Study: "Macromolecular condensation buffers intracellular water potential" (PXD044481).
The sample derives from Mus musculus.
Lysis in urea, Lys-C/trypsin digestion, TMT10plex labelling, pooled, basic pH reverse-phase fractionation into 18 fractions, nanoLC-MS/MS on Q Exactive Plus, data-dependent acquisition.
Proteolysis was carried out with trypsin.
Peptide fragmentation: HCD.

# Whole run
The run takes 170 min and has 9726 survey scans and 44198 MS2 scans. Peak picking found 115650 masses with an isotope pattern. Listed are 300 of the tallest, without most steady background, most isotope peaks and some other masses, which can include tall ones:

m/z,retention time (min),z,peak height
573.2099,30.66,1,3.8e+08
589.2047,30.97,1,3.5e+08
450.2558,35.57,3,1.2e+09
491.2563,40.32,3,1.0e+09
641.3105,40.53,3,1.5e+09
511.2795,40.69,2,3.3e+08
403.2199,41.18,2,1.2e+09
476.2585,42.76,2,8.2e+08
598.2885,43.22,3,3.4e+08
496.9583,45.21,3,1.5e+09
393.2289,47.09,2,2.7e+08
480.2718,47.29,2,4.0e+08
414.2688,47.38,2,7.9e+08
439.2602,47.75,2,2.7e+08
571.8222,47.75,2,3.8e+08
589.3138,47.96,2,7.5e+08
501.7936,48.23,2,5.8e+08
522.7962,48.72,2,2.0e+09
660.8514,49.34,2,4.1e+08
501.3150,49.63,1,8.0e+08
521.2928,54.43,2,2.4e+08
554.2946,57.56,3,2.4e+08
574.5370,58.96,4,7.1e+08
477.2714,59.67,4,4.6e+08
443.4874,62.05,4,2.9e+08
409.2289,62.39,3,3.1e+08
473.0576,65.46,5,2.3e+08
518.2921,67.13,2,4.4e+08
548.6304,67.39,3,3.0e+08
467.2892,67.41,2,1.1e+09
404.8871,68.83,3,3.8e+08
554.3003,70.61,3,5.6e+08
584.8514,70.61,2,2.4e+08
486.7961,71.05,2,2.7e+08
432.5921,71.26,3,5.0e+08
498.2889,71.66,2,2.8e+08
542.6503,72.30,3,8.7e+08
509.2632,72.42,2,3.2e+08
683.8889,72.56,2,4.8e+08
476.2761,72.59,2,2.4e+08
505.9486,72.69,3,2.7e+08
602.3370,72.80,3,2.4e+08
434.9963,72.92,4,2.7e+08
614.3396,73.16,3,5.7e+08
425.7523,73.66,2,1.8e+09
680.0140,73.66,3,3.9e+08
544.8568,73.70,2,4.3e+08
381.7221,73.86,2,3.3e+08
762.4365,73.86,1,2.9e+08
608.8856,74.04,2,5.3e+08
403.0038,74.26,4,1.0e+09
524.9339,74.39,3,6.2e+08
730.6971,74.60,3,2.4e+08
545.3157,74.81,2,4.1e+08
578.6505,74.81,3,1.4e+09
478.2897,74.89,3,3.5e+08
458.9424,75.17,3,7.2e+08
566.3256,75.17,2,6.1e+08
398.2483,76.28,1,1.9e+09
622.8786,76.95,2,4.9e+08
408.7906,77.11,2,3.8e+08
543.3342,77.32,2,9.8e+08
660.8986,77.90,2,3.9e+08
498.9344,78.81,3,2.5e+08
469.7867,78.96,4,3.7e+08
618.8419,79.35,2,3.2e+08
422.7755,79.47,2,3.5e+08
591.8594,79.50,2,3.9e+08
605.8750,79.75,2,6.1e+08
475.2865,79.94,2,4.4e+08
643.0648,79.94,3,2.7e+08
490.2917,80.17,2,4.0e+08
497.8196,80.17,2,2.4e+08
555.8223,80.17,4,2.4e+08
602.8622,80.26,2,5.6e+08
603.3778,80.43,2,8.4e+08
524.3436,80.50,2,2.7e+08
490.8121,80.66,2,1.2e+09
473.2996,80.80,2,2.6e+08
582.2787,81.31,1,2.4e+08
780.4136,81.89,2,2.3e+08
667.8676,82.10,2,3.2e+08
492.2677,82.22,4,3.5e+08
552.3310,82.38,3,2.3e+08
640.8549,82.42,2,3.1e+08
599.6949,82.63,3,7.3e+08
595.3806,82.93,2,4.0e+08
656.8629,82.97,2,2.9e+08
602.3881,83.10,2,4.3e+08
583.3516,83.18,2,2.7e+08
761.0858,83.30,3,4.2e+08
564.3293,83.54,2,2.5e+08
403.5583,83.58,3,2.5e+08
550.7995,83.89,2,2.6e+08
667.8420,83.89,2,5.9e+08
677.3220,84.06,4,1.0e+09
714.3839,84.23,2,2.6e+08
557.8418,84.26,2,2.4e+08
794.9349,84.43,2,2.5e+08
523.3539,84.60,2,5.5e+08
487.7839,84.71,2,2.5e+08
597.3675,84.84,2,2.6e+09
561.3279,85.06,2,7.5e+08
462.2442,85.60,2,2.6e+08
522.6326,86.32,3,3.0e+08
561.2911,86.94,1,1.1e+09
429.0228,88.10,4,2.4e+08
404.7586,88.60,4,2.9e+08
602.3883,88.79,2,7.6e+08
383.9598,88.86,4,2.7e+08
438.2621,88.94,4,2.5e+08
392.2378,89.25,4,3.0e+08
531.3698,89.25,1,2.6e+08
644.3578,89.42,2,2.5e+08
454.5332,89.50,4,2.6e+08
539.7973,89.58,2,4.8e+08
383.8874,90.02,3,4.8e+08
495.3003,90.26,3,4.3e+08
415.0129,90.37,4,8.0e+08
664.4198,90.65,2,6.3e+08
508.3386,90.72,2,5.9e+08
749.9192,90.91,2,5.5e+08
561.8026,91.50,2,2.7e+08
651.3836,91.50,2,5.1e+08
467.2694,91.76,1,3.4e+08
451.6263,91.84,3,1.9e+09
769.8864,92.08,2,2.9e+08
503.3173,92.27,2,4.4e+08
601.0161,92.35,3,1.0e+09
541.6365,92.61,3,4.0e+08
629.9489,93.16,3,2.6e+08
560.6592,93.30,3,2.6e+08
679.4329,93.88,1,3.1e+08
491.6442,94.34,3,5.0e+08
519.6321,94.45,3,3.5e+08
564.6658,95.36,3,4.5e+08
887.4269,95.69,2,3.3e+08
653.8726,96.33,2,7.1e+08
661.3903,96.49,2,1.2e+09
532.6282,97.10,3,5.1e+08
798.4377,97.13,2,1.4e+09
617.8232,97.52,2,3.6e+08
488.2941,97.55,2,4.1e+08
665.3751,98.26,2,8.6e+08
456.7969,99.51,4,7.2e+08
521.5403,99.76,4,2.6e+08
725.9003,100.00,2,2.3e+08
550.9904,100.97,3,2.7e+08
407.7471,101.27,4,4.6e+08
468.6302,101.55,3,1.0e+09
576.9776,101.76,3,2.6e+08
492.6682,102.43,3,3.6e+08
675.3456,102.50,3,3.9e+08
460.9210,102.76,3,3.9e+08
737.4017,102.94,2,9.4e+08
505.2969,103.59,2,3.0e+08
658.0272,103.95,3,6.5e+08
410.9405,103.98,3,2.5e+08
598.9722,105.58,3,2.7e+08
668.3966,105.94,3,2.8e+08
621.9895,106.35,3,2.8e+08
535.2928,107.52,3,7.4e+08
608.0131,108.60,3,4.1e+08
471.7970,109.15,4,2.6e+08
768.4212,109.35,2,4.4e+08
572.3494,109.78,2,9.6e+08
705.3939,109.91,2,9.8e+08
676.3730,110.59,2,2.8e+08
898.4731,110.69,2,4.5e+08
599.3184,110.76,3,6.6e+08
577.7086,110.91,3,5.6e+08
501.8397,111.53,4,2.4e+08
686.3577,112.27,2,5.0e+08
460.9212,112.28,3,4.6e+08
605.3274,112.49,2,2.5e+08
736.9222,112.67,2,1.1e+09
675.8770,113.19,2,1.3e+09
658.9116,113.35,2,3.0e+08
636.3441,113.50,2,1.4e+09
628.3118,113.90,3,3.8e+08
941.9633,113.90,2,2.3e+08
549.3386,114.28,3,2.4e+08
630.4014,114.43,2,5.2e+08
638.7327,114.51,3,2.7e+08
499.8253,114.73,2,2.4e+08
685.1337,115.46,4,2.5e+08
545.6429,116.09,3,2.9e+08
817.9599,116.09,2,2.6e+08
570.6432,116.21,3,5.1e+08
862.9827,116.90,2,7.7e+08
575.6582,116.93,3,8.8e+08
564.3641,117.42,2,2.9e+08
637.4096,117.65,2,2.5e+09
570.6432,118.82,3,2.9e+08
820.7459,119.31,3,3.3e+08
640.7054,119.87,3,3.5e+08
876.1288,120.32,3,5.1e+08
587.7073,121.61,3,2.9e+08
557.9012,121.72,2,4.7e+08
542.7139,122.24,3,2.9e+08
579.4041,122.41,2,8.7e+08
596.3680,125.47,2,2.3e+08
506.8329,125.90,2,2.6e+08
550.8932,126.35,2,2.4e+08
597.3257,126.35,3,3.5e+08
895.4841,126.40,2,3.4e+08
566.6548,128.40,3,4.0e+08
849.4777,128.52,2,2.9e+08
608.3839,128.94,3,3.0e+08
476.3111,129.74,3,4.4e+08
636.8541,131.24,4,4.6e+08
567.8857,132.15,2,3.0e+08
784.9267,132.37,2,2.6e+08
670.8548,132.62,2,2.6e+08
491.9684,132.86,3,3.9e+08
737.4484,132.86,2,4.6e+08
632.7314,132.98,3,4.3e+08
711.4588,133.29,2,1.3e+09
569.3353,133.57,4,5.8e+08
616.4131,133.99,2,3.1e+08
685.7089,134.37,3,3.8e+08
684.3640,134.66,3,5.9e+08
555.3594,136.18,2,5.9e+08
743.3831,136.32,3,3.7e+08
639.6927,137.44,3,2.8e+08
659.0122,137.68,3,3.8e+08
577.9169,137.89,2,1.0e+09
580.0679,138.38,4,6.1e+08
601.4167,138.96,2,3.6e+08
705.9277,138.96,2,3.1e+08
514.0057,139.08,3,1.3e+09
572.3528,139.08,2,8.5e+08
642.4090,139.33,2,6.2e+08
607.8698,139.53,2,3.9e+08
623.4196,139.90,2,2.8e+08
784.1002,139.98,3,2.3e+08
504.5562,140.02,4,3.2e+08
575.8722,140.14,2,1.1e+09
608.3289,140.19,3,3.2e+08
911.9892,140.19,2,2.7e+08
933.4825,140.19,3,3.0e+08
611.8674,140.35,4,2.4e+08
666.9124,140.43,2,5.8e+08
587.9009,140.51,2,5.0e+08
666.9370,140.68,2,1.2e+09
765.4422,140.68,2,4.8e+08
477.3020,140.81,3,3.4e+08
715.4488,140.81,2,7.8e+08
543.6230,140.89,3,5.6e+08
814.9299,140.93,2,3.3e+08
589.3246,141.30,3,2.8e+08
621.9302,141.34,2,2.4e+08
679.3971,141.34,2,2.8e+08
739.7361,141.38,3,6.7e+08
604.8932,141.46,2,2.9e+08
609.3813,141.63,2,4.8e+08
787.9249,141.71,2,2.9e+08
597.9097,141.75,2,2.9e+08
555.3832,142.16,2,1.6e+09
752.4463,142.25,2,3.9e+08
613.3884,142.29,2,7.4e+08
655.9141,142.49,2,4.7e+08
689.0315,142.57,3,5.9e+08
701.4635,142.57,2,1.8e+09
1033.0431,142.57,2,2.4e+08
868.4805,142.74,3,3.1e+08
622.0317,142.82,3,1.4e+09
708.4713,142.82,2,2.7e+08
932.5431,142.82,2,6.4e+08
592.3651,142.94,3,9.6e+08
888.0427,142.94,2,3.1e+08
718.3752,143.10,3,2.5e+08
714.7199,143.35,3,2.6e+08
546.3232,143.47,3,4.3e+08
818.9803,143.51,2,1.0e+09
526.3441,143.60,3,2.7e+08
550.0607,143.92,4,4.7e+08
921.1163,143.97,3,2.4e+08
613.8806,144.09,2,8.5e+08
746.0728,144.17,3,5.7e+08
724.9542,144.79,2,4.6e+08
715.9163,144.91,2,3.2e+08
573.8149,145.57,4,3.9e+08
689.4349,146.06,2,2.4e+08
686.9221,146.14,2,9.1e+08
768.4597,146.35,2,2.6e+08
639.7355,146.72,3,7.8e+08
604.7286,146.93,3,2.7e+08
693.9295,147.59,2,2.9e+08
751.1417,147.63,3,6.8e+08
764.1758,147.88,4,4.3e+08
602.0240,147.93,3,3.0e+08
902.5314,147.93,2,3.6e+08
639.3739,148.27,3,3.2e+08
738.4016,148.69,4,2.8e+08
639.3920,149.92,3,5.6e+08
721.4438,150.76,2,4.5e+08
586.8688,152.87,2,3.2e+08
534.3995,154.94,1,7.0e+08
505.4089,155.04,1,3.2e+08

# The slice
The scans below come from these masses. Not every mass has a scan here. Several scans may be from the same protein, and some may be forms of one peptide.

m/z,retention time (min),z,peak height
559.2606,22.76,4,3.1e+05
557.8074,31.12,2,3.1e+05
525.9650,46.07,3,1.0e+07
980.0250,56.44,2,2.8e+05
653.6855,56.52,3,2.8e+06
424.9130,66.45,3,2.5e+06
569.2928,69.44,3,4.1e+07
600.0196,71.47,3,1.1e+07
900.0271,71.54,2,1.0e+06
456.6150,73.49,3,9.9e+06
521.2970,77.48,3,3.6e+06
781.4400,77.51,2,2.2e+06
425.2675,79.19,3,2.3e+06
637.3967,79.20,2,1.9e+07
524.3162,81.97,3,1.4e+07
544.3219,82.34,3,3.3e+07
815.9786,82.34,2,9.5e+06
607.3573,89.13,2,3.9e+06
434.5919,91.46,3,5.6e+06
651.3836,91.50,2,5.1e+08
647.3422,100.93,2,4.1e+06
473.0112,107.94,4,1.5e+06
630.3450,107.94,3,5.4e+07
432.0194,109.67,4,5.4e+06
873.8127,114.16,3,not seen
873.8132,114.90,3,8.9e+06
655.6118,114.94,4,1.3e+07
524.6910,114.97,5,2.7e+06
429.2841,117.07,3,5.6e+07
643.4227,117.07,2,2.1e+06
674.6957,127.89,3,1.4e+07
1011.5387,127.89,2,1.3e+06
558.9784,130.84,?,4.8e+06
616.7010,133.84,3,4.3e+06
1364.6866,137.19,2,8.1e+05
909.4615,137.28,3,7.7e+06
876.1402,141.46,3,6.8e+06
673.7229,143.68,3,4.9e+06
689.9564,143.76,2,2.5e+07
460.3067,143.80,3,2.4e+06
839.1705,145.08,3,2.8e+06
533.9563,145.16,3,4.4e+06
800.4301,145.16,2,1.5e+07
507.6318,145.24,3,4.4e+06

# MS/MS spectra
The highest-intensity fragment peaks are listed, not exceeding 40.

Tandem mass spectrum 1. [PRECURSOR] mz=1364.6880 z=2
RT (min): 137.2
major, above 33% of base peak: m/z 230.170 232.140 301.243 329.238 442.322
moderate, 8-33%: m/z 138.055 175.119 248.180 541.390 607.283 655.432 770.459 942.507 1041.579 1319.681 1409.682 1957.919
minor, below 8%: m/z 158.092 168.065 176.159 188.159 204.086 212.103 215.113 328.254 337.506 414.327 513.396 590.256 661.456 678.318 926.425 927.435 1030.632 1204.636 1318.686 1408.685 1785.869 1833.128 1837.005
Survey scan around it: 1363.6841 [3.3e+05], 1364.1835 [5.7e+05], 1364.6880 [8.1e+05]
Sequence: (+229.16)-VLVNDGDVYNPNTGIFTAPYDGR with an M+2 precursor [probable]
Assignments: y1-NH3 = 158.092; y1 = 175.119; internal-NP = 212.103; y2-NH3 = 215.113; intact tag = 230.170; y2 = 232.140; a1 = 301.243; b1 = 329.238; a2 = 414.327; b2 = 442.322; a3 = 513.396; b3 = 541.390; y5-NH3 = 590.256; y5 = 607.283; b4 = 655.432; y6 = 678.318; b5 = 770.459; b7 = 942.507; b8 = 1041.579; b9 = 1204.636; b10 = 1318.686; b10 M+1 = 1319.681; y13 = 1408.685; y13 M+1 = 1409.682

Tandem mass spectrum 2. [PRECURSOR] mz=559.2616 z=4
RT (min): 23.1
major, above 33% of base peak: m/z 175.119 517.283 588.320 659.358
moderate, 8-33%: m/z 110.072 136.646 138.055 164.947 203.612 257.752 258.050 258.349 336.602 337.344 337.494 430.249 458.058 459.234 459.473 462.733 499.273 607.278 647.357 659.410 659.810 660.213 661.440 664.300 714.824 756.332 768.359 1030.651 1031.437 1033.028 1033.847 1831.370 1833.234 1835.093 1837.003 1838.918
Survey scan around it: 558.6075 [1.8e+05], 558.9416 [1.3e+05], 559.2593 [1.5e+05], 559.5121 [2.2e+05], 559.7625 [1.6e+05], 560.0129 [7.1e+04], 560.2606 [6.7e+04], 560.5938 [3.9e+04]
Sequence: (+229.16)-EASAAM(+15.99)TNSSDRPC(+57.02)QAHR [secure]
Assignments: imm(H) = 110.072; y1 = 175.119; b2 = 430.249; y7^2+ = 462.733; b3-H2O = 499.273; b3 = 517.283; b4 = 588.320; y10^2+ = 607.278; b5 = 659.358; y11^2+ = 664.300; y12^2+ = 714.824; y6 = 768.359

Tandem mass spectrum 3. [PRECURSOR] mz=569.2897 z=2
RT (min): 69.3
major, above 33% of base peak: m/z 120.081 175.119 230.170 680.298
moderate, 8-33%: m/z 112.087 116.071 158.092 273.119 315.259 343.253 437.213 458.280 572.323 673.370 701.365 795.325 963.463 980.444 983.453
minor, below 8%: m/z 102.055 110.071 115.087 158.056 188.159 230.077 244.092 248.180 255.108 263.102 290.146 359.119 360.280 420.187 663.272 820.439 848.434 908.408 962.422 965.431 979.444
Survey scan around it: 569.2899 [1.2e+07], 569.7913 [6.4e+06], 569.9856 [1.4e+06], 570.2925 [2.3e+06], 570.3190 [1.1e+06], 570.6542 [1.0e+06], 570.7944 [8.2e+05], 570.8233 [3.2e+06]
Sequence: (+229.16)-LDNEFDR [secure]
Assignments: imm(E) = 102.055; imm(R-NH3) = 112.087; imm(F) = 120.081; y1-NH3 = 158.092; y1 = 175.119; internal-DN = 230.077; intact tag = 230.170; internal-NE = 244.092; internal-FD = 263.102; y2-NH3 = 273.119; y2 = 290.146; a1 = 315.259; b1 = 343.253; internal-DNE = 359.119; y3-NH3 = 420.187; y3 = 437.213; b2 = 458.280; b3 = 572.323; y5-NH3 = 663.272; a4 = 673.370; y5 = 680.298; b4 = 701.365; y6 = 795.325; a5 = 820.439; b5 = 848.434; b6 = 963.463

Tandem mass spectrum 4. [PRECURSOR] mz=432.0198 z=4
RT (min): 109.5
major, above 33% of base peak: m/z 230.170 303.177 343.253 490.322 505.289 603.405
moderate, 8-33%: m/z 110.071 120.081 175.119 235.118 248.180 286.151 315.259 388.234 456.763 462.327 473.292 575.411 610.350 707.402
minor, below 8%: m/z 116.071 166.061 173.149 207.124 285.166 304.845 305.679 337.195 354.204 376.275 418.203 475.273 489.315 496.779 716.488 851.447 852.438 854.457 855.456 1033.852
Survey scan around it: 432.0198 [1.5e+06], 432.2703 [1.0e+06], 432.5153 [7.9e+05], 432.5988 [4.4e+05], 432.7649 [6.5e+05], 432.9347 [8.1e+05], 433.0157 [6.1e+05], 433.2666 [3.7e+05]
Sequence: (+229.16)-LFLLPHK(+229.16)DQR [secure]
Assignments: imm(H) = 110.071; imm(F) = 120.081; y1 = 175.119; internal-PH-CO = 207.124; intact tag = 230.170; internal-PH = 235.118; y2-H2O = 285.166; y2-NH3 = 286.151; y2 = 303.177; y5^3+ = 304.845; a1 = 315.259; y6^3+ = 337.195; b1 = 343.253; y4^2+ = 388.234; y3 = 418.203; y5^2+ = 456.763; a2 = 462.327; internal-K(+229.16)D = 473.292; b2 = 490.322; y6-NH3^2+ = 496.779; y6^2+ = 505.289; a3 = 575.411; b3 = 603.405; internal-HK(+229.16)D = 610.350; internal-PHK(+229.16)D = 707.402; b4 = 716.488

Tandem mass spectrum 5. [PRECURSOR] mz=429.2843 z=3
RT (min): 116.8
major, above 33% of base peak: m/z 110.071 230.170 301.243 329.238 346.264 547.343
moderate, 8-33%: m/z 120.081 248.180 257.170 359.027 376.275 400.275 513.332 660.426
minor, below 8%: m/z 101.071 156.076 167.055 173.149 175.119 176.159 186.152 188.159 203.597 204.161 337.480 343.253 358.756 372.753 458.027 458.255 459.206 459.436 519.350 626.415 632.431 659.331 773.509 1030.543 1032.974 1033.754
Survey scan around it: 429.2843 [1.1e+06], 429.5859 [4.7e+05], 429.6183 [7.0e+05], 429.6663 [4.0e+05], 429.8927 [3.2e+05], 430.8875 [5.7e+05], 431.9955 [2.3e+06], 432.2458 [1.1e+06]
Sequence: (+229.16)-VAFLLHK(+229.16) [probable]
Assignments: imm(H) = 110.071; imm(F) = 120.081; intact tag = 230.170; y2^2+ = 257.170; a1 = 301.243; b1 = 329.238; y1 = 376.275; b2 = 400.275; y2 = 513.332; a3 = 519.350; b3 = 547.343; y3 = 626.415; a4 = 632.431; b4 = 660.426; b5 = 773.509

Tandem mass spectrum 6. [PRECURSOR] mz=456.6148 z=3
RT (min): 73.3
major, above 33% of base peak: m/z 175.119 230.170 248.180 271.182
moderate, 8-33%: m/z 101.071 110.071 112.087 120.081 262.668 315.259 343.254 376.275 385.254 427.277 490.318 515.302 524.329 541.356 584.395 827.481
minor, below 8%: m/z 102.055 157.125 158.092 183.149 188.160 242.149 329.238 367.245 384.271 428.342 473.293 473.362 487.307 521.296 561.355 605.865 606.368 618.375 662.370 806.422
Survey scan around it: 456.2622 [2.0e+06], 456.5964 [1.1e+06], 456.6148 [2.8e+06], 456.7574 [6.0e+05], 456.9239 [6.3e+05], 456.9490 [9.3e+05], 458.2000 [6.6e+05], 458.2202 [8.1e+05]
Sequence: (+229.16)-IIQQDPLRR [secure]
Assignments: imm(Q) = 101.071; imm(R-NH3) = 112.087; y1-NH3 = 158.092; y1 = 175.119; intact tag = 230.170; internal-IQ = 242.149; y4-NH3^2+ = 262.668; y4^2+ = 271.182; a1 = 315.259; b1 = 343.254; internal-PLR = 367.245; y3-NH3 = 427.277; a2 = 428.342; y4-NH3 = 524.329; y4 = 541.356; b3 = 584.395; b5 = 827.481
Probably co-isolated: (+229.16)-VGEFSGANK(+229.16) (3+, m/z 456.26): y1 = 376.275; y2 = 490.318; b3 = 515.302; y3 = 561.355; y4 = 618.375; b4 = 662.370; b6 = 806.422

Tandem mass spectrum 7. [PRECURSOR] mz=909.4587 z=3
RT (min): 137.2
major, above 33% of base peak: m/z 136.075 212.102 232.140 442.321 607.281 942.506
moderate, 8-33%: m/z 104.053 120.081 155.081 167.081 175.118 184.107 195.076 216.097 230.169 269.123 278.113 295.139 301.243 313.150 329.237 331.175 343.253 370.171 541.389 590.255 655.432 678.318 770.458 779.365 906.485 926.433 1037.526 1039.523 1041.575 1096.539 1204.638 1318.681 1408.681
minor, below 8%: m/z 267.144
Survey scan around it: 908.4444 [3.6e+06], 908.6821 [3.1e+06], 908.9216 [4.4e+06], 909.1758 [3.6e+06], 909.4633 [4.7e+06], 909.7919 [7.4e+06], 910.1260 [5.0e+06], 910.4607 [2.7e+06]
Sequence: (+229.16)-VLVNDGDVYNPNTGIFTAPYDGR [secure]
Assignments: imm(F) = 120.081; imm(Y) = 136.075; y1 = 175.118; internal-NP-CO = 184.107; internal-NP = 212.102; internal-NT = 216.097; intact tag = 230.169; y2 = 232.140; internal-YN = 278.113; y5-H2O^2+ = 295.139; a1 = 301.243; internal-PNT = 313.150; b1 = 329.237; internal-PNTG = 370.171; b2 = 442.321; b3 = 541.389; y5-NH3 = 590.255; y5 = 607.281; b4 = 655.432; y6 = 678.318; b5 = 770.458; y7 = 779.365; y8 = 926.433; b7 = 942.506; y9 = 1039.523; b8 = 1041.575; y10 = 1096.539; b9 = 1204.638; b10 = 1318.681; y13 = 1408.681

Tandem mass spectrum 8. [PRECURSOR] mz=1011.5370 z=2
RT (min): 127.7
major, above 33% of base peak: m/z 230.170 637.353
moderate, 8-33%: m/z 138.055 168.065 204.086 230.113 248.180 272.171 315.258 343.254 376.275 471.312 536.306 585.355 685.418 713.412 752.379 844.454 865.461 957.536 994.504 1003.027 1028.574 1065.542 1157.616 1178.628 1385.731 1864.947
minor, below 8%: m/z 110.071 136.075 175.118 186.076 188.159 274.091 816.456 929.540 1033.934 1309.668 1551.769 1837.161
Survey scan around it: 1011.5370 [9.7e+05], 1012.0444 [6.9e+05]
Sequence: (+229.16)-LQNQMLAELDTC(+57.02)K(+229.16) [secure]
Assignments: intact tag = 230.170; a1 = 315.258; b1 = 343.254; y1 = 376.275; b2 = 471.312; y2 = 536.306; b3 = 585.355; y3 = 637.353; a4 = 685.418; b4 = 713.412; y4 = 752.379; a5 = 816.456; b5 = 844.454; y5 = 865.461; a6 = 929.540; b6 = 957.536; y6 = 994.504; precursor-NH3^2+ = 1003.027; b7 = 1028.574; y7 = 1065.542; b8 = 1157.616; y8 = 1178.628; y9 = 1309.668; b10 = 1385.731; y11 = 1551.769

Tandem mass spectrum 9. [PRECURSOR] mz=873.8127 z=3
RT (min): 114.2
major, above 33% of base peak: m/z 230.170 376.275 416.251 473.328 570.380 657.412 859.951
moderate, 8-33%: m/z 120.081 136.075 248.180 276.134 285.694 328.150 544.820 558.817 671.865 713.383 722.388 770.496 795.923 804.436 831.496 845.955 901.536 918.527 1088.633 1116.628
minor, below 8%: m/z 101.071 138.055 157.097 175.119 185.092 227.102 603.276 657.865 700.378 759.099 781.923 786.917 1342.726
Sequence: (+229.16)-EK(+229.16)DSPTPETFQMLSPPK(+229.16) [secure]
Assignments: imm(Q) = 101.071; imm(F) = 120.081; internal-SP-CO = 157.097; internal-SP = 185.092; internal-PE = 227.102; intact tag = 230.170; internal-FQ = 276.134; y3^2+ = 285.694; internal-TPE = 328.150; y1 = 376.275; b3^2+ = 416.251; y2 = 473.328; b6^2+ = 558.817; y3 = 570.380; internal-PETFQ = 603.276; y4 = 657.412; b8^2+ = 671.865; b9-H2O^2+ = 713.383; b9^2+ = 722.388; y5 = 770.496; b10-H2O^2+ = 786.917; b10^2+ = 795.923; b3 = 831.496; b11^2+ = 859.951; y6 = 901.536; b4 = 918.527; a6 = 1088.633; b6 = 1116.628; b8 = 1342.726

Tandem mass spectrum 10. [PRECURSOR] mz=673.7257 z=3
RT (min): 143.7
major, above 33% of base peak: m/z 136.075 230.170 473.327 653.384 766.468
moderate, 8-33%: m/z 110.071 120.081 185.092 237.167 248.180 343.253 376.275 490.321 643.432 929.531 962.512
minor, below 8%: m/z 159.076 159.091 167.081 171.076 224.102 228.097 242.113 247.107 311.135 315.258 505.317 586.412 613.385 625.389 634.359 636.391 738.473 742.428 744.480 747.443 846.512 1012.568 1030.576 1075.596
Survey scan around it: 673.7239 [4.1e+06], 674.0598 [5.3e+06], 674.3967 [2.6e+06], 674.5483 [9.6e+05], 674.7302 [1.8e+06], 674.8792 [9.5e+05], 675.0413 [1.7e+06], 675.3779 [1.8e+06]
Sequence: (+229.16)-LFYIYTSGTTGLPK(+229.16) [secure]
Assignments: imm(F) = 120.081; imm(Y) = 136.075; internal-GT = 159.076; intact tag = 230.170; y2^2+ = 237.167; a1 = 315.258; b1 = 343.253; y1 = 376.275; y2 = 473.327; b2 = 490.321; y3 = 586.412; a3 = 625.389; y4 = 643.432; b3 = 653.384; a4 = 738.473; y5 = 744.480; b4 = 766.468; b5 = 929.531; b6-H2O = 1012.568; b6 = 1030.576

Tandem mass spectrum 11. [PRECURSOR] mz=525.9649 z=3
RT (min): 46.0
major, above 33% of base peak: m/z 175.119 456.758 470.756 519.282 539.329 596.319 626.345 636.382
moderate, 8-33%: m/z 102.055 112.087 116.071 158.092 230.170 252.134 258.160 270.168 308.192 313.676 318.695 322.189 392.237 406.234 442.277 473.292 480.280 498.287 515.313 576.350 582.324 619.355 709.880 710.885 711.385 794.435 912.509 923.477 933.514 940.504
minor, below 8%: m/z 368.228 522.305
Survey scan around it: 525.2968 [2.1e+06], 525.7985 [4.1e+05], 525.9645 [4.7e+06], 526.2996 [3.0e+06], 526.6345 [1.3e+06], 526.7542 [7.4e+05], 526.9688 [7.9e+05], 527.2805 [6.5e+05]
Sequence: (+229.16)-ERQPAEPPGPLR [secure]
Assignments: imm(E) = 102.055; imm(R-NH3) = 112.087; y1-NH3 = 158.092; y1 = 175.119; intact tag = 230.170; internal-PPG = 252.134; b2^2+ = 258.160; y5^2+ = 270.168; b3-NH3^2+ = 313.676; y6^2+ = 318.695; b3^2+ = 322.189; y3-NH3 = 368.228; b5^2+ = 406.234; y4 = 442.277; b6^2+ = 470.756; b2-NH3 = 498.287; b2 = 515.313; b7^2+ = 519.282; y5-NH3 = 522.305; y5 = 539.329; b9^2+ = 596.319; y6-NH3 = 619.355; b3-NH3 = 626.345; y6 = 636.382; b5-NH3 = 794.435; a6 = 912.509; b6-NH3 = 923.477; y9 = 933.514; b6 = 940.504

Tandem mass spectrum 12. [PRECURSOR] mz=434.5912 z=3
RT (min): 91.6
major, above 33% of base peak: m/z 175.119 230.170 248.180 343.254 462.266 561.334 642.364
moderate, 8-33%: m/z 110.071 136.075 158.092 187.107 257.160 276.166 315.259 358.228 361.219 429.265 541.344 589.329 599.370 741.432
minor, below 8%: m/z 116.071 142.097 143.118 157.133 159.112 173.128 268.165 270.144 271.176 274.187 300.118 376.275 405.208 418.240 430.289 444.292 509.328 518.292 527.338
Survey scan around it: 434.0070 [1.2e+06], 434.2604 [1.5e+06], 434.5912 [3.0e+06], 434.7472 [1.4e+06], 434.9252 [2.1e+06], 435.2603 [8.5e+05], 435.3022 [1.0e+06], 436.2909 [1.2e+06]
Sequence: (+229.16)-LPSDVVTSVR [secure]
Assignments: y1-NH3 = 158.092; internal-SV-CO = 159.112; y1 = 175.119; internal-SV = 187.107; intact tag = 230.170; y2-NH3 = 257.160; y2 = 274.187; internal-PSD = 300.118; a1 = 315.259; b1 = 343.254; y3 = 361.219; y4 = 462.266; b3-H2O = 509.328; b3 = 527.338; y5 = 561.334; b4 = 642.364; b5 = 741.432
Probably co-isolated: (+229.16)-QAIGIALETR (3+, m/z 434.26): y2 = 276.166; y3 = 405.208; b2 = 429.265; y4 = 518.292; y5 = 589.329; b4 = 599.370

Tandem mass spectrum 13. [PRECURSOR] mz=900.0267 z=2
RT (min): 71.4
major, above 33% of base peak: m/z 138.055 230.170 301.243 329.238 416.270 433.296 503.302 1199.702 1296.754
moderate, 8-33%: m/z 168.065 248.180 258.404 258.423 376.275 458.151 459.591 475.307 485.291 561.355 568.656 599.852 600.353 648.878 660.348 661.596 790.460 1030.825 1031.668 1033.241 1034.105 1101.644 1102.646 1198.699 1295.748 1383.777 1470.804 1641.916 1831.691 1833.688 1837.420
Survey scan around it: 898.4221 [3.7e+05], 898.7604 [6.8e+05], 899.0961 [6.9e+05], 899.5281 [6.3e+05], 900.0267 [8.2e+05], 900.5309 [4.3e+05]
Sequence: (+229.16)-VSSPPPTITQQGK(+229.16) with an M+1 precursor [secure]
Assignments: intact tag = 230.170; a1 = 301.243; b1 = 329.238; y1 = 376.275; b2 = 416.270; y2 = 433.296; a3 = 475.307; b3-H2O = 485.291; b3 = 503.302; y3 = 561.355; y9^2+ = 599.852; b4 = 600.353; y5 = 790.460; y8 = 1101.644; y8 M+1 = 1102.646; y9 = 1198.699; y9 M+1 = 1199.702; y10 = 1295.748; y10 M+1 = 1296.754

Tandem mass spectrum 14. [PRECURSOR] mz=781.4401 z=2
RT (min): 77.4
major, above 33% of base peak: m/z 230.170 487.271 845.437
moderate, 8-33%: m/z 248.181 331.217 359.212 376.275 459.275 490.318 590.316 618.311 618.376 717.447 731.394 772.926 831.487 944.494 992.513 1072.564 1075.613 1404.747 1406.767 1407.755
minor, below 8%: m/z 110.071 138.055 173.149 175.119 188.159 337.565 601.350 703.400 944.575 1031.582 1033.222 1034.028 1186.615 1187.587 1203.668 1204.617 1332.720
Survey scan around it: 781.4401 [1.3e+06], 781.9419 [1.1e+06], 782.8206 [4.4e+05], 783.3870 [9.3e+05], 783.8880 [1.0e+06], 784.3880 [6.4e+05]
Sequence: (+229.16)-EQMLNVQNK(+229.16) [secure]
Assignments: intact tag = 230.170; a1 = 331.217; b1 = 359.212; y1 = 376.275; a2 = 459.275; b2 = 487.271; y2 = 490.318; a3 = 590.316; y3-NH3 = 601.350; b3 = 618.311; y3 = 618.376; a4 = 703.400; y4 = 717.447; b4 = 731.394; precursor-NH3^2+ = 772.926; y5 = 831.487; b5 = 845.437; y6 = 944.575; b7 = 1072.564; y7 = 1075.613; b8 = 1186.615; y8 = 1203.668

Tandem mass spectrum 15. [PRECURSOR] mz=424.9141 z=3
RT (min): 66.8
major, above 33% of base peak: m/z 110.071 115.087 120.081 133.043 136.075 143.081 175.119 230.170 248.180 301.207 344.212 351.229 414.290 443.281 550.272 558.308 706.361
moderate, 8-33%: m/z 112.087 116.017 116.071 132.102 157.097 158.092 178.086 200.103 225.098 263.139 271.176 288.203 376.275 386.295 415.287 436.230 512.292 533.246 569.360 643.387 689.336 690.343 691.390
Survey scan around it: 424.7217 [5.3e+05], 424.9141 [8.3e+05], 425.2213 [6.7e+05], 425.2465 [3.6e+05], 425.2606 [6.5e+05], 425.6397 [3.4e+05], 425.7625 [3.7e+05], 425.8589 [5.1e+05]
Sequence: (+229.16)-AIPSYSHLR [secure]
Assignments: imm(H) = 110.071; imm(R-NH3) = 112.087; imm(Y) = 136.075; y1-NH3 = 158.092; y1 = 175.119; intact tag = 230.170; y2-NH3 = 271.176; y2 = 288.203; b1 = 301.207; a2 = 386.295; b2 = 414.290; y4 = 512.292

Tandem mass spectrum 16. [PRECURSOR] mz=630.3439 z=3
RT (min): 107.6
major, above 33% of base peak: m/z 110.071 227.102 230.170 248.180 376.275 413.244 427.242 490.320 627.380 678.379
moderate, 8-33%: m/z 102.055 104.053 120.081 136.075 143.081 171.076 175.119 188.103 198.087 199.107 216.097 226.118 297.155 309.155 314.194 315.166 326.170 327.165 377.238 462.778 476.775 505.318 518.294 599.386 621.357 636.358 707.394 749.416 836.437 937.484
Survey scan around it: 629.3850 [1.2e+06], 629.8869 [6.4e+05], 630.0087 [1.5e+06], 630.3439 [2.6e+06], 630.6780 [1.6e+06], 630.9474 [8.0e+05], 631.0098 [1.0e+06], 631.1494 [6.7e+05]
Sequence: (+229.16)-FLHPEVTEAMEK(+229.16) [secure]
Assignments: imm(E) = 102.055; imm(M) = 104.053; imm(H) = 110.071; imm(F) = 120.081; internal-PE-CO = 199.107; internal-PE = 227.102; intact tag = 230.170; b3^2+ = 314.194; internal-PEV = 326.170; y1 = 376.275; b1 = 377.238; b5^2+ = 427.242; b6^2+ = 476.775; b2 = 490.320; y2 = 505.318; b7-H2O^2+ = 518.294; a3 = 599.386; b3 = 627.380; y3 = 636.358; y4 = 707.394; y5 = 836.437; y6 = 937.484

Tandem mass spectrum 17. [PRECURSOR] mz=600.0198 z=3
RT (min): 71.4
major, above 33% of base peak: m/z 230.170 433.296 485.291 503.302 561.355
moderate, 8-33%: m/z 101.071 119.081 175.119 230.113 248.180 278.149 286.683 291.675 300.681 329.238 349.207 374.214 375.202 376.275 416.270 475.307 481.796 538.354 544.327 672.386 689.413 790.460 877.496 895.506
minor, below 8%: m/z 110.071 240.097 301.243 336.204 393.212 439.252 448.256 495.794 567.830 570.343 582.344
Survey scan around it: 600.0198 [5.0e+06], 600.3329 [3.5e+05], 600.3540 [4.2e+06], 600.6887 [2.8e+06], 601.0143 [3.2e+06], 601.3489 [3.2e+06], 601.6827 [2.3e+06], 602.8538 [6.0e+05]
Sequence: (+229.16)-VSSPPPTITQQGK(+229.16) [secure]
Assignments: imm(Q) = 101.071; internal-TQ = 230.113; intact tag = 230.170; a1 = 301.243; b1 = 329.238; y1 = 376.275; internal-PPPT = 393.212; b2 = 416.270; y2 = 433.296; a3 = 475.307; b3-H2O = 485.291; b3 = 503.302; y3-NH3 = 544.327; y3 = 561.355; b4-H2O = 582.344; y4-NH3 = 672.386; y4 = 689.413; y5 = 790.460; b7-H2O = 877.496; b7 = 895.506

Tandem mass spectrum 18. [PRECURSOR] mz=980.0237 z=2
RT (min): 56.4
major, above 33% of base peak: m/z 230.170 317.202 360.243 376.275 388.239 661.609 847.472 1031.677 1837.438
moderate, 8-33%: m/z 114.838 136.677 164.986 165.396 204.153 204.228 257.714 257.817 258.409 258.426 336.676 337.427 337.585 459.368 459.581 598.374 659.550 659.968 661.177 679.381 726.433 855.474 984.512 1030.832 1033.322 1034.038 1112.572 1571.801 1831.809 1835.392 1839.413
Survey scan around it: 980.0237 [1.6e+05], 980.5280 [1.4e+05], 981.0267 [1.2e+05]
Sequence: (+229.16)-SAPIQEEQPASSEK(+229.16) [secure]
Assignments: intact tag = 230.170; b1 = 317.202; a2 = 360.243; y1 = 376.275; b2 = 388.239; b4 = 598.374; y4 = 679.381; b5 = 726.433; y6 = 847.472; b6 = 855.474; b7 = 984.512; b8 = 1112.572; y12 = 1571.801

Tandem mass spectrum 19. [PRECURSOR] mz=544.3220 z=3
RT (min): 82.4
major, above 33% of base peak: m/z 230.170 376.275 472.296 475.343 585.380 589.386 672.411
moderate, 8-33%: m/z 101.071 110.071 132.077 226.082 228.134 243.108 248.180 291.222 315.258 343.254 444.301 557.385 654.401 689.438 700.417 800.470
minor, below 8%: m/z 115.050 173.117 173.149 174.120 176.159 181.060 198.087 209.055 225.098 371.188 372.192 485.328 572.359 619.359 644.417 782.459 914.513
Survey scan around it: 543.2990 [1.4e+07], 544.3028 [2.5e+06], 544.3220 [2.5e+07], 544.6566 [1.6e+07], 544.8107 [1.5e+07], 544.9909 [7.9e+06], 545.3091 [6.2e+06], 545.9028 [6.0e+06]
Sequence: (+229.16)-LELSQNQNVK(+229.16) [secure]
Assignments: imm(Q) = 101.071; intact tag = 230.170; internal-QN = 243.108; a1 = 315.258; b1 = 343.254; y1 = 376.275; a2 = 444.301; b2 = 472.296; y2 = 475.343; a3 = 557.385; y3-NH3 = 572.359; b3 = 585.380; y3 = 589.386; a4 = 644.417; b4-H2O = 654.401; b4 = 672.411; y4-NH3 = 700.417; b5-H2O = 782.459; b5 = 800.470; b6 = 914.513

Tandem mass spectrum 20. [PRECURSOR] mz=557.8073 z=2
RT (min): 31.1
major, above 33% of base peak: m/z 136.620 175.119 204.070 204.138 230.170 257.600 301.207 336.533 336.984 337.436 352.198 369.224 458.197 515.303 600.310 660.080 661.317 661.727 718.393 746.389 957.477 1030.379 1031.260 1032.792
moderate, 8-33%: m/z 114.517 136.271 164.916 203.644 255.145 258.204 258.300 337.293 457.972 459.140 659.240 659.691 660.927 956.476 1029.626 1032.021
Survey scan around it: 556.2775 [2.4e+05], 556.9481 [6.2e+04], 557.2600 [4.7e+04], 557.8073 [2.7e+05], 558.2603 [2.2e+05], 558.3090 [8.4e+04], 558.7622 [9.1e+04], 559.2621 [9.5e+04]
Sequence: (+229.16)-AVDSGSPPR [probable]
Assignments: y1 = 175.119; intact tag = 230.170; y2-NH3 = 255.145; b1 = 301.207; y3-NH3 = 352.198; y3 = 369.224; b3 = 515.303; y6 = 600.310; a6 = 718.393; b6 = 746.389

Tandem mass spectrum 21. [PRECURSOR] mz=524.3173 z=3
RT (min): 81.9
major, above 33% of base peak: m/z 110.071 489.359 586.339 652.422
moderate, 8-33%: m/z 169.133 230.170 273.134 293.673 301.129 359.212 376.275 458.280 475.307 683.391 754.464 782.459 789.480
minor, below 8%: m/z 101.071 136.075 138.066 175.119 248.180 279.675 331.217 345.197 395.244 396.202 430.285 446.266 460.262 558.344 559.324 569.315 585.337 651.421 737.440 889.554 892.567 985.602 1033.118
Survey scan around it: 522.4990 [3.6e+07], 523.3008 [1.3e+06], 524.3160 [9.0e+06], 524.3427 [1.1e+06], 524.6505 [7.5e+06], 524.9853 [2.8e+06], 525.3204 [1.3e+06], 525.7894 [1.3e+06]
Sequence: (+229.16)-EVQPVHYLK(+229.16) [secure]
Assignments: imm(Q) = 101.071; imm(H) = 110.071; imm(Y) = 136.075; intact tag = 230.170; internal-HY-CO = 273.134; internal-HY = 301.129; a1 = 331.217; b1 = 359.212; y1 = 376.275; y4^2+ = 395.244; a2 = 430.285; b2 = 458.280; b6^2+ = 460.262; y2 = 489.359; a3 = 558.344; b3-NH3 = 569.315; b3 = 586.339; y3 = 652.422; b4 = 683.391; a5 = 754.464; b5 = 782.459; y4 = 789.480; y6 = 985.602

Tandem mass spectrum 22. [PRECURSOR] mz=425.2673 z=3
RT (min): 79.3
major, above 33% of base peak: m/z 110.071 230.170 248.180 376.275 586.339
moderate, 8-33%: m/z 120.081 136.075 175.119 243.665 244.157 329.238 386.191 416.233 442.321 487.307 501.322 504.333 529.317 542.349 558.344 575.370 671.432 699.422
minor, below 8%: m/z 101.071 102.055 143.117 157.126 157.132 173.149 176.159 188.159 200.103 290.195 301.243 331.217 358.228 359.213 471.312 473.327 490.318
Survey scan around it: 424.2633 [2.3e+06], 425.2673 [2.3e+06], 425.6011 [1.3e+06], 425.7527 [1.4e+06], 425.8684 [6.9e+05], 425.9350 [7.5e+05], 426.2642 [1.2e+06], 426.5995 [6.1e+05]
Sequence: (+229.16)-EGLGLAQK(+229.16) [secure]
Assignments: imm(Q) = 101.071; imm(E) = 102.055; internal-AQ = 200.103; intact tag = 230.170; y2-NH3^2+ = 244.157; a1 = 331.217; b1 = 359.213; y1 = 376.275; b2 = 416.233; y2-NH3 = 487.307; a3 = 501.322; y2 = 504.333; b3 = 529.317; y3-NH3 = 558.344; y3 = 575.370; b4 = 586.339; y4-NH3 = 671.432; b5 = 699.422

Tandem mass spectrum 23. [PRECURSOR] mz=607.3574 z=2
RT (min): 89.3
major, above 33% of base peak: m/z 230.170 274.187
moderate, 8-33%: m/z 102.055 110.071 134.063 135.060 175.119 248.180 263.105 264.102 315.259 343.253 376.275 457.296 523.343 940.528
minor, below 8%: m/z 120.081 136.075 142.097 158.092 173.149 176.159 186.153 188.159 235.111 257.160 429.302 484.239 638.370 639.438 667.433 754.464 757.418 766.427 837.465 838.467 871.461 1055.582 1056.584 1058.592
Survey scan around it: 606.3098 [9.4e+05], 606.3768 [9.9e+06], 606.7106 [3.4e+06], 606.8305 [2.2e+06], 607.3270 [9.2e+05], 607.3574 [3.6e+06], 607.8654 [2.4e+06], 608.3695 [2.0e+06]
Sequence: (+229.16)-LNPLSADVR [secure]
Assignments: y1-NH3 = 158.092; y1 = 175.119; intact tag = 230.170; y2-NH3 = 257.160; y2 = 274.187; a1 = 315.259; b1 = 343.253; a2 = 429.302; b2 = 457.296; internal-PLSAD = 484.239; a4 = 639.438; b4 = 667.433; b5 = 754.464; y7 = 757.418; y8 = 871.461; b7 = 940.528

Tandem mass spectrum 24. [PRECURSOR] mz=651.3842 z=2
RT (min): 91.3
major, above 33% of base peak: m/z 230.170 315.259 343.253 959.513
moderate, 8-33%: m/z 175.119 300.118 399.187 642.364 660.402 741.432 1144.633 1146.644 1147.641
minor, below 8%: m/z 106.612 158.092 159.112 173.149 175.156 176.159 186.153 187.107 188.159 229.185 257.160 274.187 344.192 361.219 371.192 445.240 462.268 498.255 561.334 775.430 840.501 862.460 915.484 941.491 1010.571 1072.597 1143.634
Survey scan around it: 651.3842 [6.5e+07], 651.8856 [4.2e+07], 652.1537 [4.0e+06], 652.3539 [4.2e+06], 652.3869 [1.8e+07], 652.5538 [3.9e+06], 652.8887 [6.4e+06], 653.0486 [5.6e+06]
The same neutral mass as scan 12, at another charge and at about the same time. The peaks in common include that scan's b1, b4, b5, y1, y2, y3, y4 and y5.
Sequence: (+229.16)-LPSDVVTSVR [secure]
Assignments: y1-NH3 = 158.092; internal-SV-CO = 159.112; y1 = 175.119; internal-SV = 187.107; intact tag = 230.170; y2-NH3 = 257.160; y2 = 274.187; internal-PSD = 300.118; a1 = 315.259; b1 = 343.253; y3-NH3 = 344.192; y3 = 361.219; internal-PSDV = 399.187; y4-NH3 = 445.240; y4 = 462.268; internal-PSDVV = 498.255; y5 = 561.334; b4 = 642.364; y6 = 660.402; b5 = 741.432; y7 = 775.430; b6 = 840.501; y8 = 862.460; y9 = 959.513; b8-H2O = 1010.571

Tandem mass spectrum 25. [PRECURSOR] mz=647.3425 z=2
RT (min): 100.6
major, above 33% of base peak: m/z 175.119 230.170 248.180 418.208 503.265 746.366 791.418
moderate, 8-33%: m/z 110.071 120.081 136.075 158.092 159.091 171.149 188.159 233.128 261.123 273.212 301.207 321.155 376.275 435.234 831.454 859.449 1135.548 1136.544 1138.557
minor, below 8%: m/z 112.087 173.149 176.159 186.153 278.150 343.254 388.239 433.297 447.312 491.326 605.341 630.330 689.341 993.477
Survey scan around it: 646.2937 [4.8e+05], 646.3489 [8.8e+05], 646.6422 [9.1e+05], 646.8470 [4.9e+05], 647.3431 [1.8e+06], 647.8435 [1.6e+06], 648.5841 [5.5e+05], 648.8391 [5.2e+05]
Sequence: (+229.16)-ASDWGLPYR [secure]
Assignments: imm(R-NH3) = 112.087; imm(Y) = 136.075; y1-NH3 = 158.092; imm(W) = 159.091; y1 = 175.119; intact tag = 230.170; internal-PY-CO = 233.128; internal-PY = 261.123; a1 = 273.212; b1 = 301.207; y2-NH3 = 321.155; b2 = 388.239; y3-NH3 = 418.208; y3 = 435.234; b3 = 503.265; y5 = 605.341; b4 = 689.341; b5 = 746.366; y6 = 791.418; a6 = 831.454; b6 = 859.449; y8 = 993.477

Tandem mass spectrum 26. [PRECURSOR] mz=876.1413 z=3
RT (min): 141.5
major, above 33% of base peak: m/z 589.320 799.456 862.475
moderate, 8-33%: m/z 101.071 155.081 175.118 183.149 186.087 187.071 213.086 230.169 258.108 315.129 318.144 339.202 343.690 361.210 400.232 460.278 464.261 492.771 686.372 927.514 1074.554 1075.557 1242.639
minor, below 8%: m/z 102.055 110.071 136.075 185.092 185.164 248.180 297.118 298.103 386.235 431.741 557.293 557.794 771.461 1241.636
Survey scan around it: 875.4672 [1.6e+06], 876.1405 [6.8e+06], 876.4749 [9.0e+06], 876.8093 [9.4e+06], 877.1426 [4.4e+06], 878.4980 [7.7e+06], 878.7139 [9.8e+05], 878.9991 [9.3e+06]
Sequence: (+229.16)-MVEPIQGEAGVIVPDPGYLTGVR [probable]
Assignments: imm(Q) = 101.071; imm(E) = 102.055; imm(Y) = 136.075; internal-PG = 155.081; y1 = 175.118; internal-PD-CO = 185.092; internal-QG = 186.087; internal-GE = 187.071; internal-PD = 213.086; intact tag = 230.169; internal-GEA = 258.108; internal-QGE-H2O = 297.118; internal-QGE = 315.129; internal-PGY = 318.144; internal-PIQ = 339.202; b1 = 361.210; y8^2+ = 431.741; b2 = 460.278; b3 = 589.320; b4 = 686.372; a5 = 771.461; b5 = 799.456; y8 = 862.475; b6 = 927.514; y10 = 1074.554; y21-NH3^2+ = 1075.557; b10 = 1241.636; b10 M+1 = 1242.639

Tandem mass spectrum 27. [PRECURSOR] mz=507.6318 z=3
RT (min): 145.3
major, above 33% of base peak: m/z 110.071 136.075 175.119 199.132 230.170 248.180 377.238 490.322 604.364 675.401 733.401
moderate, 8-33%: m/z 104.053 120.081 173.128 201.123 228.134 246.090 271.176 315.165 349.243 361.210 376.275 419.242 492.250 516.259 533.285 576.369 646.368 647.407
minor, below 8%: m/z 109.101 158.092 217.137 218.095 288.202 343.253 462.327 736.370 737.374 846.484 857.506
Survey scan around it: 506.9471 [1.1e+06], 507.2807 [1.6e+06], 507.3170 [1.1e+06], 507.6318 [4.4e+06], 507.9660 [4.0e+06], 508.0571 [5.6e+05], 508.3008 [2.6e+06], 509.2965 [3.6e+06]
Sequence: (+229.16)-FLNALSLNMIR [secure]
Assignments: imm(M) = 104.053; imm(F) = 120.081; y1-NH3 = 158.092; internal-LS-CO = 173.128; y1 = 175.119; internal-LS = 201.123; internal-NM-CO = 218.095; internal-LN = 228.134; intact tag = 230.170; internal-NM = 246.090; y2-NH3 = 271.176; y2 = 288.202; internal-SLN = 315.165; a1 = 349.243; b1 = 377.238; y3 = 419.242; a2 = 462.327; b2 = 490.322; y4-NH3 = 516.259; y4 = 533.285; a3 = 576.369; b3 = 604.364; y5 = 646.368; a4 = 647.407; b4 = 675.401; y6 = 733.401; y7 = 846.484; b6-H2O = 857.506

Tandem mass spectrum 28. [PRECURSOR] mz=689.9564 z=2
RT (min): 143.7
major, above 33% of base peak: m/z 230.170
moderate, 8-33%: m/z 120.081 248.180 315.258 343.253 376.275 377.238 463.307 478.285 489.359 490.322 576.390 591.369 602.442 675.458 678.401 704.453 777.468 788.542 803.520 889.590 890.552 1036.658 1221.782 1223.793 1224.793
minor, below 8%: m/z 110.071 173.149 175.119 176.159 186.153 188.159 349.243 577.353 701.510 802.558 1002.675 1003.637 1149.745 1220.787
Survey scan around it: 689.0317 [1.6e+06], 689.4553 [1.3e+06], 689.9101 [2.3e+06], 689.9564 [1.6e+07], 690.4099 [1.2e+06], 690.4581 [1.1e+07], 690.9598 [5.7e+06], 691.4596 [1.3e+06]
Sequence: (+229.16)-LFSTVLLK(+229.16) [secure]
Assignments: imm(F) = 120.081; intact tag = 230.170; a1 = 315.258; b1 = 343.253; y1 = 376.275; y2 = 489.359; b2 = 490.322; b3 = 577.353; y3 = 602.442; b4 = 678.401; y4 = 701.510; b5 = 777.468; y5 = 802.558; y6 = 889.590; b6 = 890.552; b7 = 1003.637; y7 = 1036.658

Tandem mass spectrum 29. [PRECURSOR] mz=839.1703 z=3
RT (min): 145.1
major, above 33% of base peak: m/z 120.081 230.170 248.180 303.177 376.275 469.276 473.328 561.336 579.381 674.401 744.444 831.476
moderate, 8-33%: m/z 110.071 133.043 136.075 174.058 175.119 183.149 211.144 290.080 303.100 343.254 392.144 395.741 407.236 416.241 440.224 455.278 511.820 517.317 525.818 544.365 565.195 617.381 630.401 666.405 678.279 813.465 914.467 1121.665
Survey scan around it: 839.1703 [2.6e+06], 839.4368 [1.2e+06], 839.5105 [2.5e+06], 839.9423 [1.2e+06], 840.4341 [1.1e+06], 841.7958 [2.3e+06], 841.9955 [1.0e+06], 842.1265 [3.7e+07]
Sequence: (+229.16)-LVHPNFIAPLLQASAAVAPK(+229.16) [probable]
Assignments: imm(H) = 110.071; imm(F) = 120.081; internal-PL-CO = 183.149; internal-PL = 211.144; intact tag = 230.170; b1 = 343.254; y1 = 376.275; b5^2+ = 395.741; b6^2+ = 469.276; y2 = 473.328; b7^2+ = 525.818; y3 = 544.365; b8^2+ = 561.336; b3 = 579.381; b10^2+ = 666.405; b8 = 1121.665

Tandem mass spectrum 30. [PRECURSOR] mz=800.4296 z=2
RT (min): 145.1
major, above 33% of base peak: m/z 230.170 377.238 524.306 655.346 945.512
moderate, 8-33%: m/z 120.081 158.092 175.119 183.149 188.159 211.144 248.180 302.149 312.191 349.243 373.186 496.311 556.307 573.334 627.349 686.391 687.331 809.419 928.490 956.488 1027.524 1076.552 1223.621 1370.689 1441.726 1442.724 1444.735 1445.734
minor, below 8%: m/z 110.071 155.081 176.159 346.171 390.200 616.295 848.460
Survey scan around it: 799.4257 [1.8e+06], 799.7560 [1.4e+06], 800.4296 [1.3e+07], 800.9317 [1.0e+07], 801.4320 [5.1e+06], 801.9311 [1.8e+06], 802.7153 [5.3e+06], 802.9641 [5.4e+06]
Sequence: (+229.16)-FFMPGFAPLTSR [secure]
Assignments: imm(F) = 120.081; internal-PG = 155.081; y1-NH3 = 158.092; y1 = 175.119; internal-PL-CO = 183.149; internal-PL = 211.144; intact tag = 230.170; internal-PGF = 302.149; internal-PLT = 312.191; y3-NH3 = 346.171; a1 = 349.243; internal-PGFA = 373.186; b1 = 377.238; a2 = 496.311; b2 = 524.306; y5-NH3 = 556.307; y5 = 573.334; a3 = 627.349; b3 = 655.346; b5 = 809.419; y8 = 848.460; y9-NH3 = 928.490; y9 = 945.512; b6 = 956.488; b7 = 1027.524; y10 = 1076.552; y11 = 1223.621

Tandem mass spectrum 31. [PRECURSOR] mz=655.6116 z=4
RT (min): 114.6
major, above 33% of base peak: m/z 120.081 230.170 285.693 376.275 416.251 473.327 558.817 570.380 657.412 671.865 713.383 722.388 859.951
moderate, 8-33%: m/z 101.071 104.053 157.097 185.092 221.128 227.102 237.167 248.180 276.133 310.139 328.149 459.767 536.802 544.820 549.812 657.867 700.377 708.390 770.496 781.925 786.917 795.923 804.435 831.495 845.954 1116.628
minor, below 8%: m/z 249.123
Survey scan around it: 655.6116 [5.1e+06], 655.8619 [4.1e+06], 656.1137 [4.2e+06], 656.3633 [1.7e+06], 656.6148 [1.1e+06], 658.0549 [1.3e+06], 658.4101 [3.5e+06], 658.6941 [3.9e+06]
Same neutral mass as scan 9, in a different charge state and at about the same time. The peaks in common include that scan's b10^2+, b11^2+, y1, y2, y3, y3^2+, y4 and y5.
Sequence: (+229.16)-EK(+229.16)DSPTPETFQMLSPPK(+229.16) [secure]
Assignments: imm(Q) = 101.071; imm(M) = 104.053; imm(F) = 120.081; internal-SP-CO = 157.097; internal-SP = 185.092; internal-TF-CO = 221.128; internal-PE = 227.102; intact tag = 230.170; y2^2+ = 237.167; internal-TF = 249.123; internal-FQ = 276.133; y3^2+ = 285.693; internal-TPE-H2O = 310.139; internal-TPE = 328.149; y1 = 376.275; b3^2+ = 416.251; b4^2+ = 459.767; y2 = 473.327; b6-H2O^2+ = 549.812; b6^2+ = 558.817; y3 = 570.380; y4 = 657.412; b8^2+ = 671.865; b9-H2O^2+ = 713.383; b9^2+ = 722.388; y5 = 770.496; b10-H2O^2+ = 786.917; b10^2+ = 795.923; b3 = 831.495; b11^2+ = 859.951; b6 = 1116.628

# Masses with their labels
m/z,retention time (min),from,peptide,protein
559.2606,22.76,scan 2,(+229.16)-EASAAM(+15.99)TNSSDRPC(+57.02)QAHR,Spats2
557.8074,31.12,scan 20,(+229.16)-AVDSGSPPR,Fat1
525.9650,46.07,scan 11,(+229.16)-ERQPAEPPGPLR,Tns1
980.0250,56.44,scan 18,(+229.16)-SAPIQEEQPASSEK(+229.16),Spats2
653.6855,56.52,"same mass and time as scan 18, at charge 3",(+229.16)-SAPIQEEQPASSEK(+229.16),Spats2
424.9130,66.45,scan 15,(+229.16)-AIPSYSHLR,Fat1
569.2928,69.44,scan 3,(+229.16)-LDNEFDR,Emilin2
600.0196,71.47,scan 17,(+229.16)-VSSPPPTITQQGK(+229.16),Tns1
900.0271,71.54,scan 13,(+229.16)-VSSPPPTITQQGK(+229.16) with an M+1 precursor,Tns1
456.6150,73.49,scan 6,(+229.16)-IIQQDPLRR,Slc27a4
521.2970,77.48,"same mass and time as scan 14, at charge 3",(+229.16)-EQMLNVQNK(+229.16),Tubb5 (or a close relative)
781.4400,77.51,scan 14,(+229.16)-EQMLNVQNK(+229.16),Tubb5 (or a close relative)
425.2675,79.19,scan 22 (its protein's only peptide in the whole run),(+229.16)-EGLGLAQK(+229.16),Cnot3 (rests on one peptide)
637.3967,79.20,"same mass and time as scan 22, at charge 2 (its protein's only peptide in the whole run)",(+229.16)-EGLGLAQK(+229.16),Cnot3 (rests on one peptide)
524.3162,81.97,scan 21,(+229.16)-EVQPVHYLK(+229.16),Fat1
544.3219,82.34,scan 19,(+229.16)-LELSQNQNVK(+229.16),Tfrc
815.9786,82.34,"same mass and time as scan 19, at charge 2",(+229.16)-LELSQNQNVK(+229.16),Tfrc
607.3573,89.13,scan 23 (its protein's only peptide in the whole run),(+229.16)-LNPLSADVR,Lrrc20 (rests on one peptide)
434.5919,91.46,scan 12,(+229.16)-LPSDVVTSVR,Oat
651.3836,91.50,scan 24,(+229.16)-LPSDVVTSVR,Oat
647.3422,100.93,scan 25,(+229.16)-ASDWGLPYR,Fat1
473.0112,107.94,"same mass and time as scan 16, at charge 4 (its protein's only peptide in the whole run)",(+229.16)-FLHPEVTEAMEK(+229.16),Ubl4a (rests on one peptide)
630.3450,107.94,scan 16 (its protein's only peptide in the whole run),(+229.16)-FLHPEVTEAMEK(+229.16),Ubl4a (rests on one peptide)
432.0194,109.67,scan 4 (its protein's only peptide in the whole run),(+229.16)-LFLLPHK(+229.16)DQR,Ssrp1 (rests on one peptide)
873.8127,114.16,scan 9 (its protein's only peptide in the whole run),(+229.16)-EK(+229.16)DSPTPETFQMLSPPK(+229.16),Plod2 (rests on one peptide)
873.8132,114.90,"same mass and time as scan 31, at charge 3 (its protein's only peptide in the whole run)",(+229.16)-EK(+229.16)DSPTPETFQMLSPPK(+229.16),Plod2 (rests on one peptide)
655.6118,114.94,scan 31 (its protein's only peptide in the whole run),(+229.16)-EK(+229.16)DSPTPETFQMLSPPK(+229.16),Plod2 (rests on one peptide)
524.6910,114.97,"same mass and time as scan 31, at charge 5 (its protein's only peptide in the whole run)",(+229.16)-EK(+229.16)DSPTPETFQMLSPPK(+229.16),Plod2 (rests on one peptide)
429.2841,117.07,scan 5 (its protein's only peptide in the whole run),(+229.16)-VAFLLHK(+229.16),Cenpl (rests on one peptide)
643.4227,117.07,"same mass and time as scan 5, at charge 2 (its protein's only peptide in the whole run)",(+229.16)-VAFLLHK(+229.16),Cenpl (rests on one peptide)
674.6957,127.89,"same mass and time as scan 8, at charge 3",(+229.16)-LQNQMLAELDTC(+57.02)K(+229.16),Emilin2
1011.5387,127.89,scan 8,(+229.16)-LQNQMLAELDTC(+57.02)K(+229.16),Emilin2
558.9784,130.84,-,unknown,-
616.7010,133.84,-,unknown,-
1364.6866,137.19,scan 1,(+229.16)-VLVNDGDVYNPNTGIFTAPYDGR with an M+2 precursor,Emilin2
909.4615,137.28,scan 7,(+229.16)-VLVNDGDVYNPNTGIFTAPYDGR,Emilin2
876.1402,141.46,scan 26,(+229.16)-MVEPIQGEAGVIVPDPGYLTGVR,Oat
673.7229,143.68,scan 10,(+229.16)-LFYIYTSGTTGLPK(+229.16),Slc27a4 (or a close relative)
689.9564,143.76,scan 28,(+229.16)-LFSTVLLK(+229.16),Fat1
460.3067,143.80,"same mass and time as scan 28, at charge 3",(+229.16)-LFSTVLLK(+229.16),Fat1
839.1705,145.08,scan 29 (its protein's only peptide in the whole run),(+229.16)-LVHPNFIAPLLQASAAVAPK(+229.16),Cyp4f13 (rests on one peptide)
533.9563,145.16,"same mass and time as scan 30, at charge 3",(+229.16)-FFMPGFAPLTSR,Tubb5 (or a close relative)
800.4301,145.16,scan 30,(+229.16)-FFMPGFAPLTSR,Tubb5 (or a close relative)
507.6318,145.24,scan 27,(+229.16)-FLNALSLNMIR,Hibch

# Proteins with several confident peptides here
- Scans 1, 3, 7 and 8: 3 peptides of EMILIN-2 (Emilin2, Q8K482). These scans cover residues 435-441, 676-688 and 950-972 of its 1074 residues.
- Scans 2 and 18: 2 peptides of Spermatogenesis-associated serine-rich protein 2 (Spats2, Q8K1N4). These scans cover residues 112-125 and 424-441 of its 545 residues.
- Scans 6 and 10: 2 peptides of Long-chain fatty acid transport protein 4 (Slc27a4, Q91VE0). These scans cover residues 241-254 and 451-459 of its 643 residues. 1 of the peptides could also come from a close relative.
- Scans 11, 13 and 17: 2 peptides of Tensin-1 (Tns1, E9Q0S6). These scans cover residues 1038-1049 and 1656-1668 of its 1888 residues.
- Scans 12, 24 and 26: 2 peptides of Ornithine aminotransferase, mitochondrial (Oat, P29758). These scans cover residues 228-250 and 363-372 of its 439 residues.
- Scans 14 and 30: 2 peptides of Tubulin beta-5 chain (Tubb5, P99024). These scans cover residues 265-276 and 328-336 of its 444 residues. Each could also come from a close relative.
- Scans 15, 20, 21, 25 and 28: 5 peptides of FAT atypical cadherin 1 (Fat1, A0A1L1SQU7). These scans cover residues 392-400, 541-549, 887-895, 908-915 and 2700-2708 of its 4645 residues.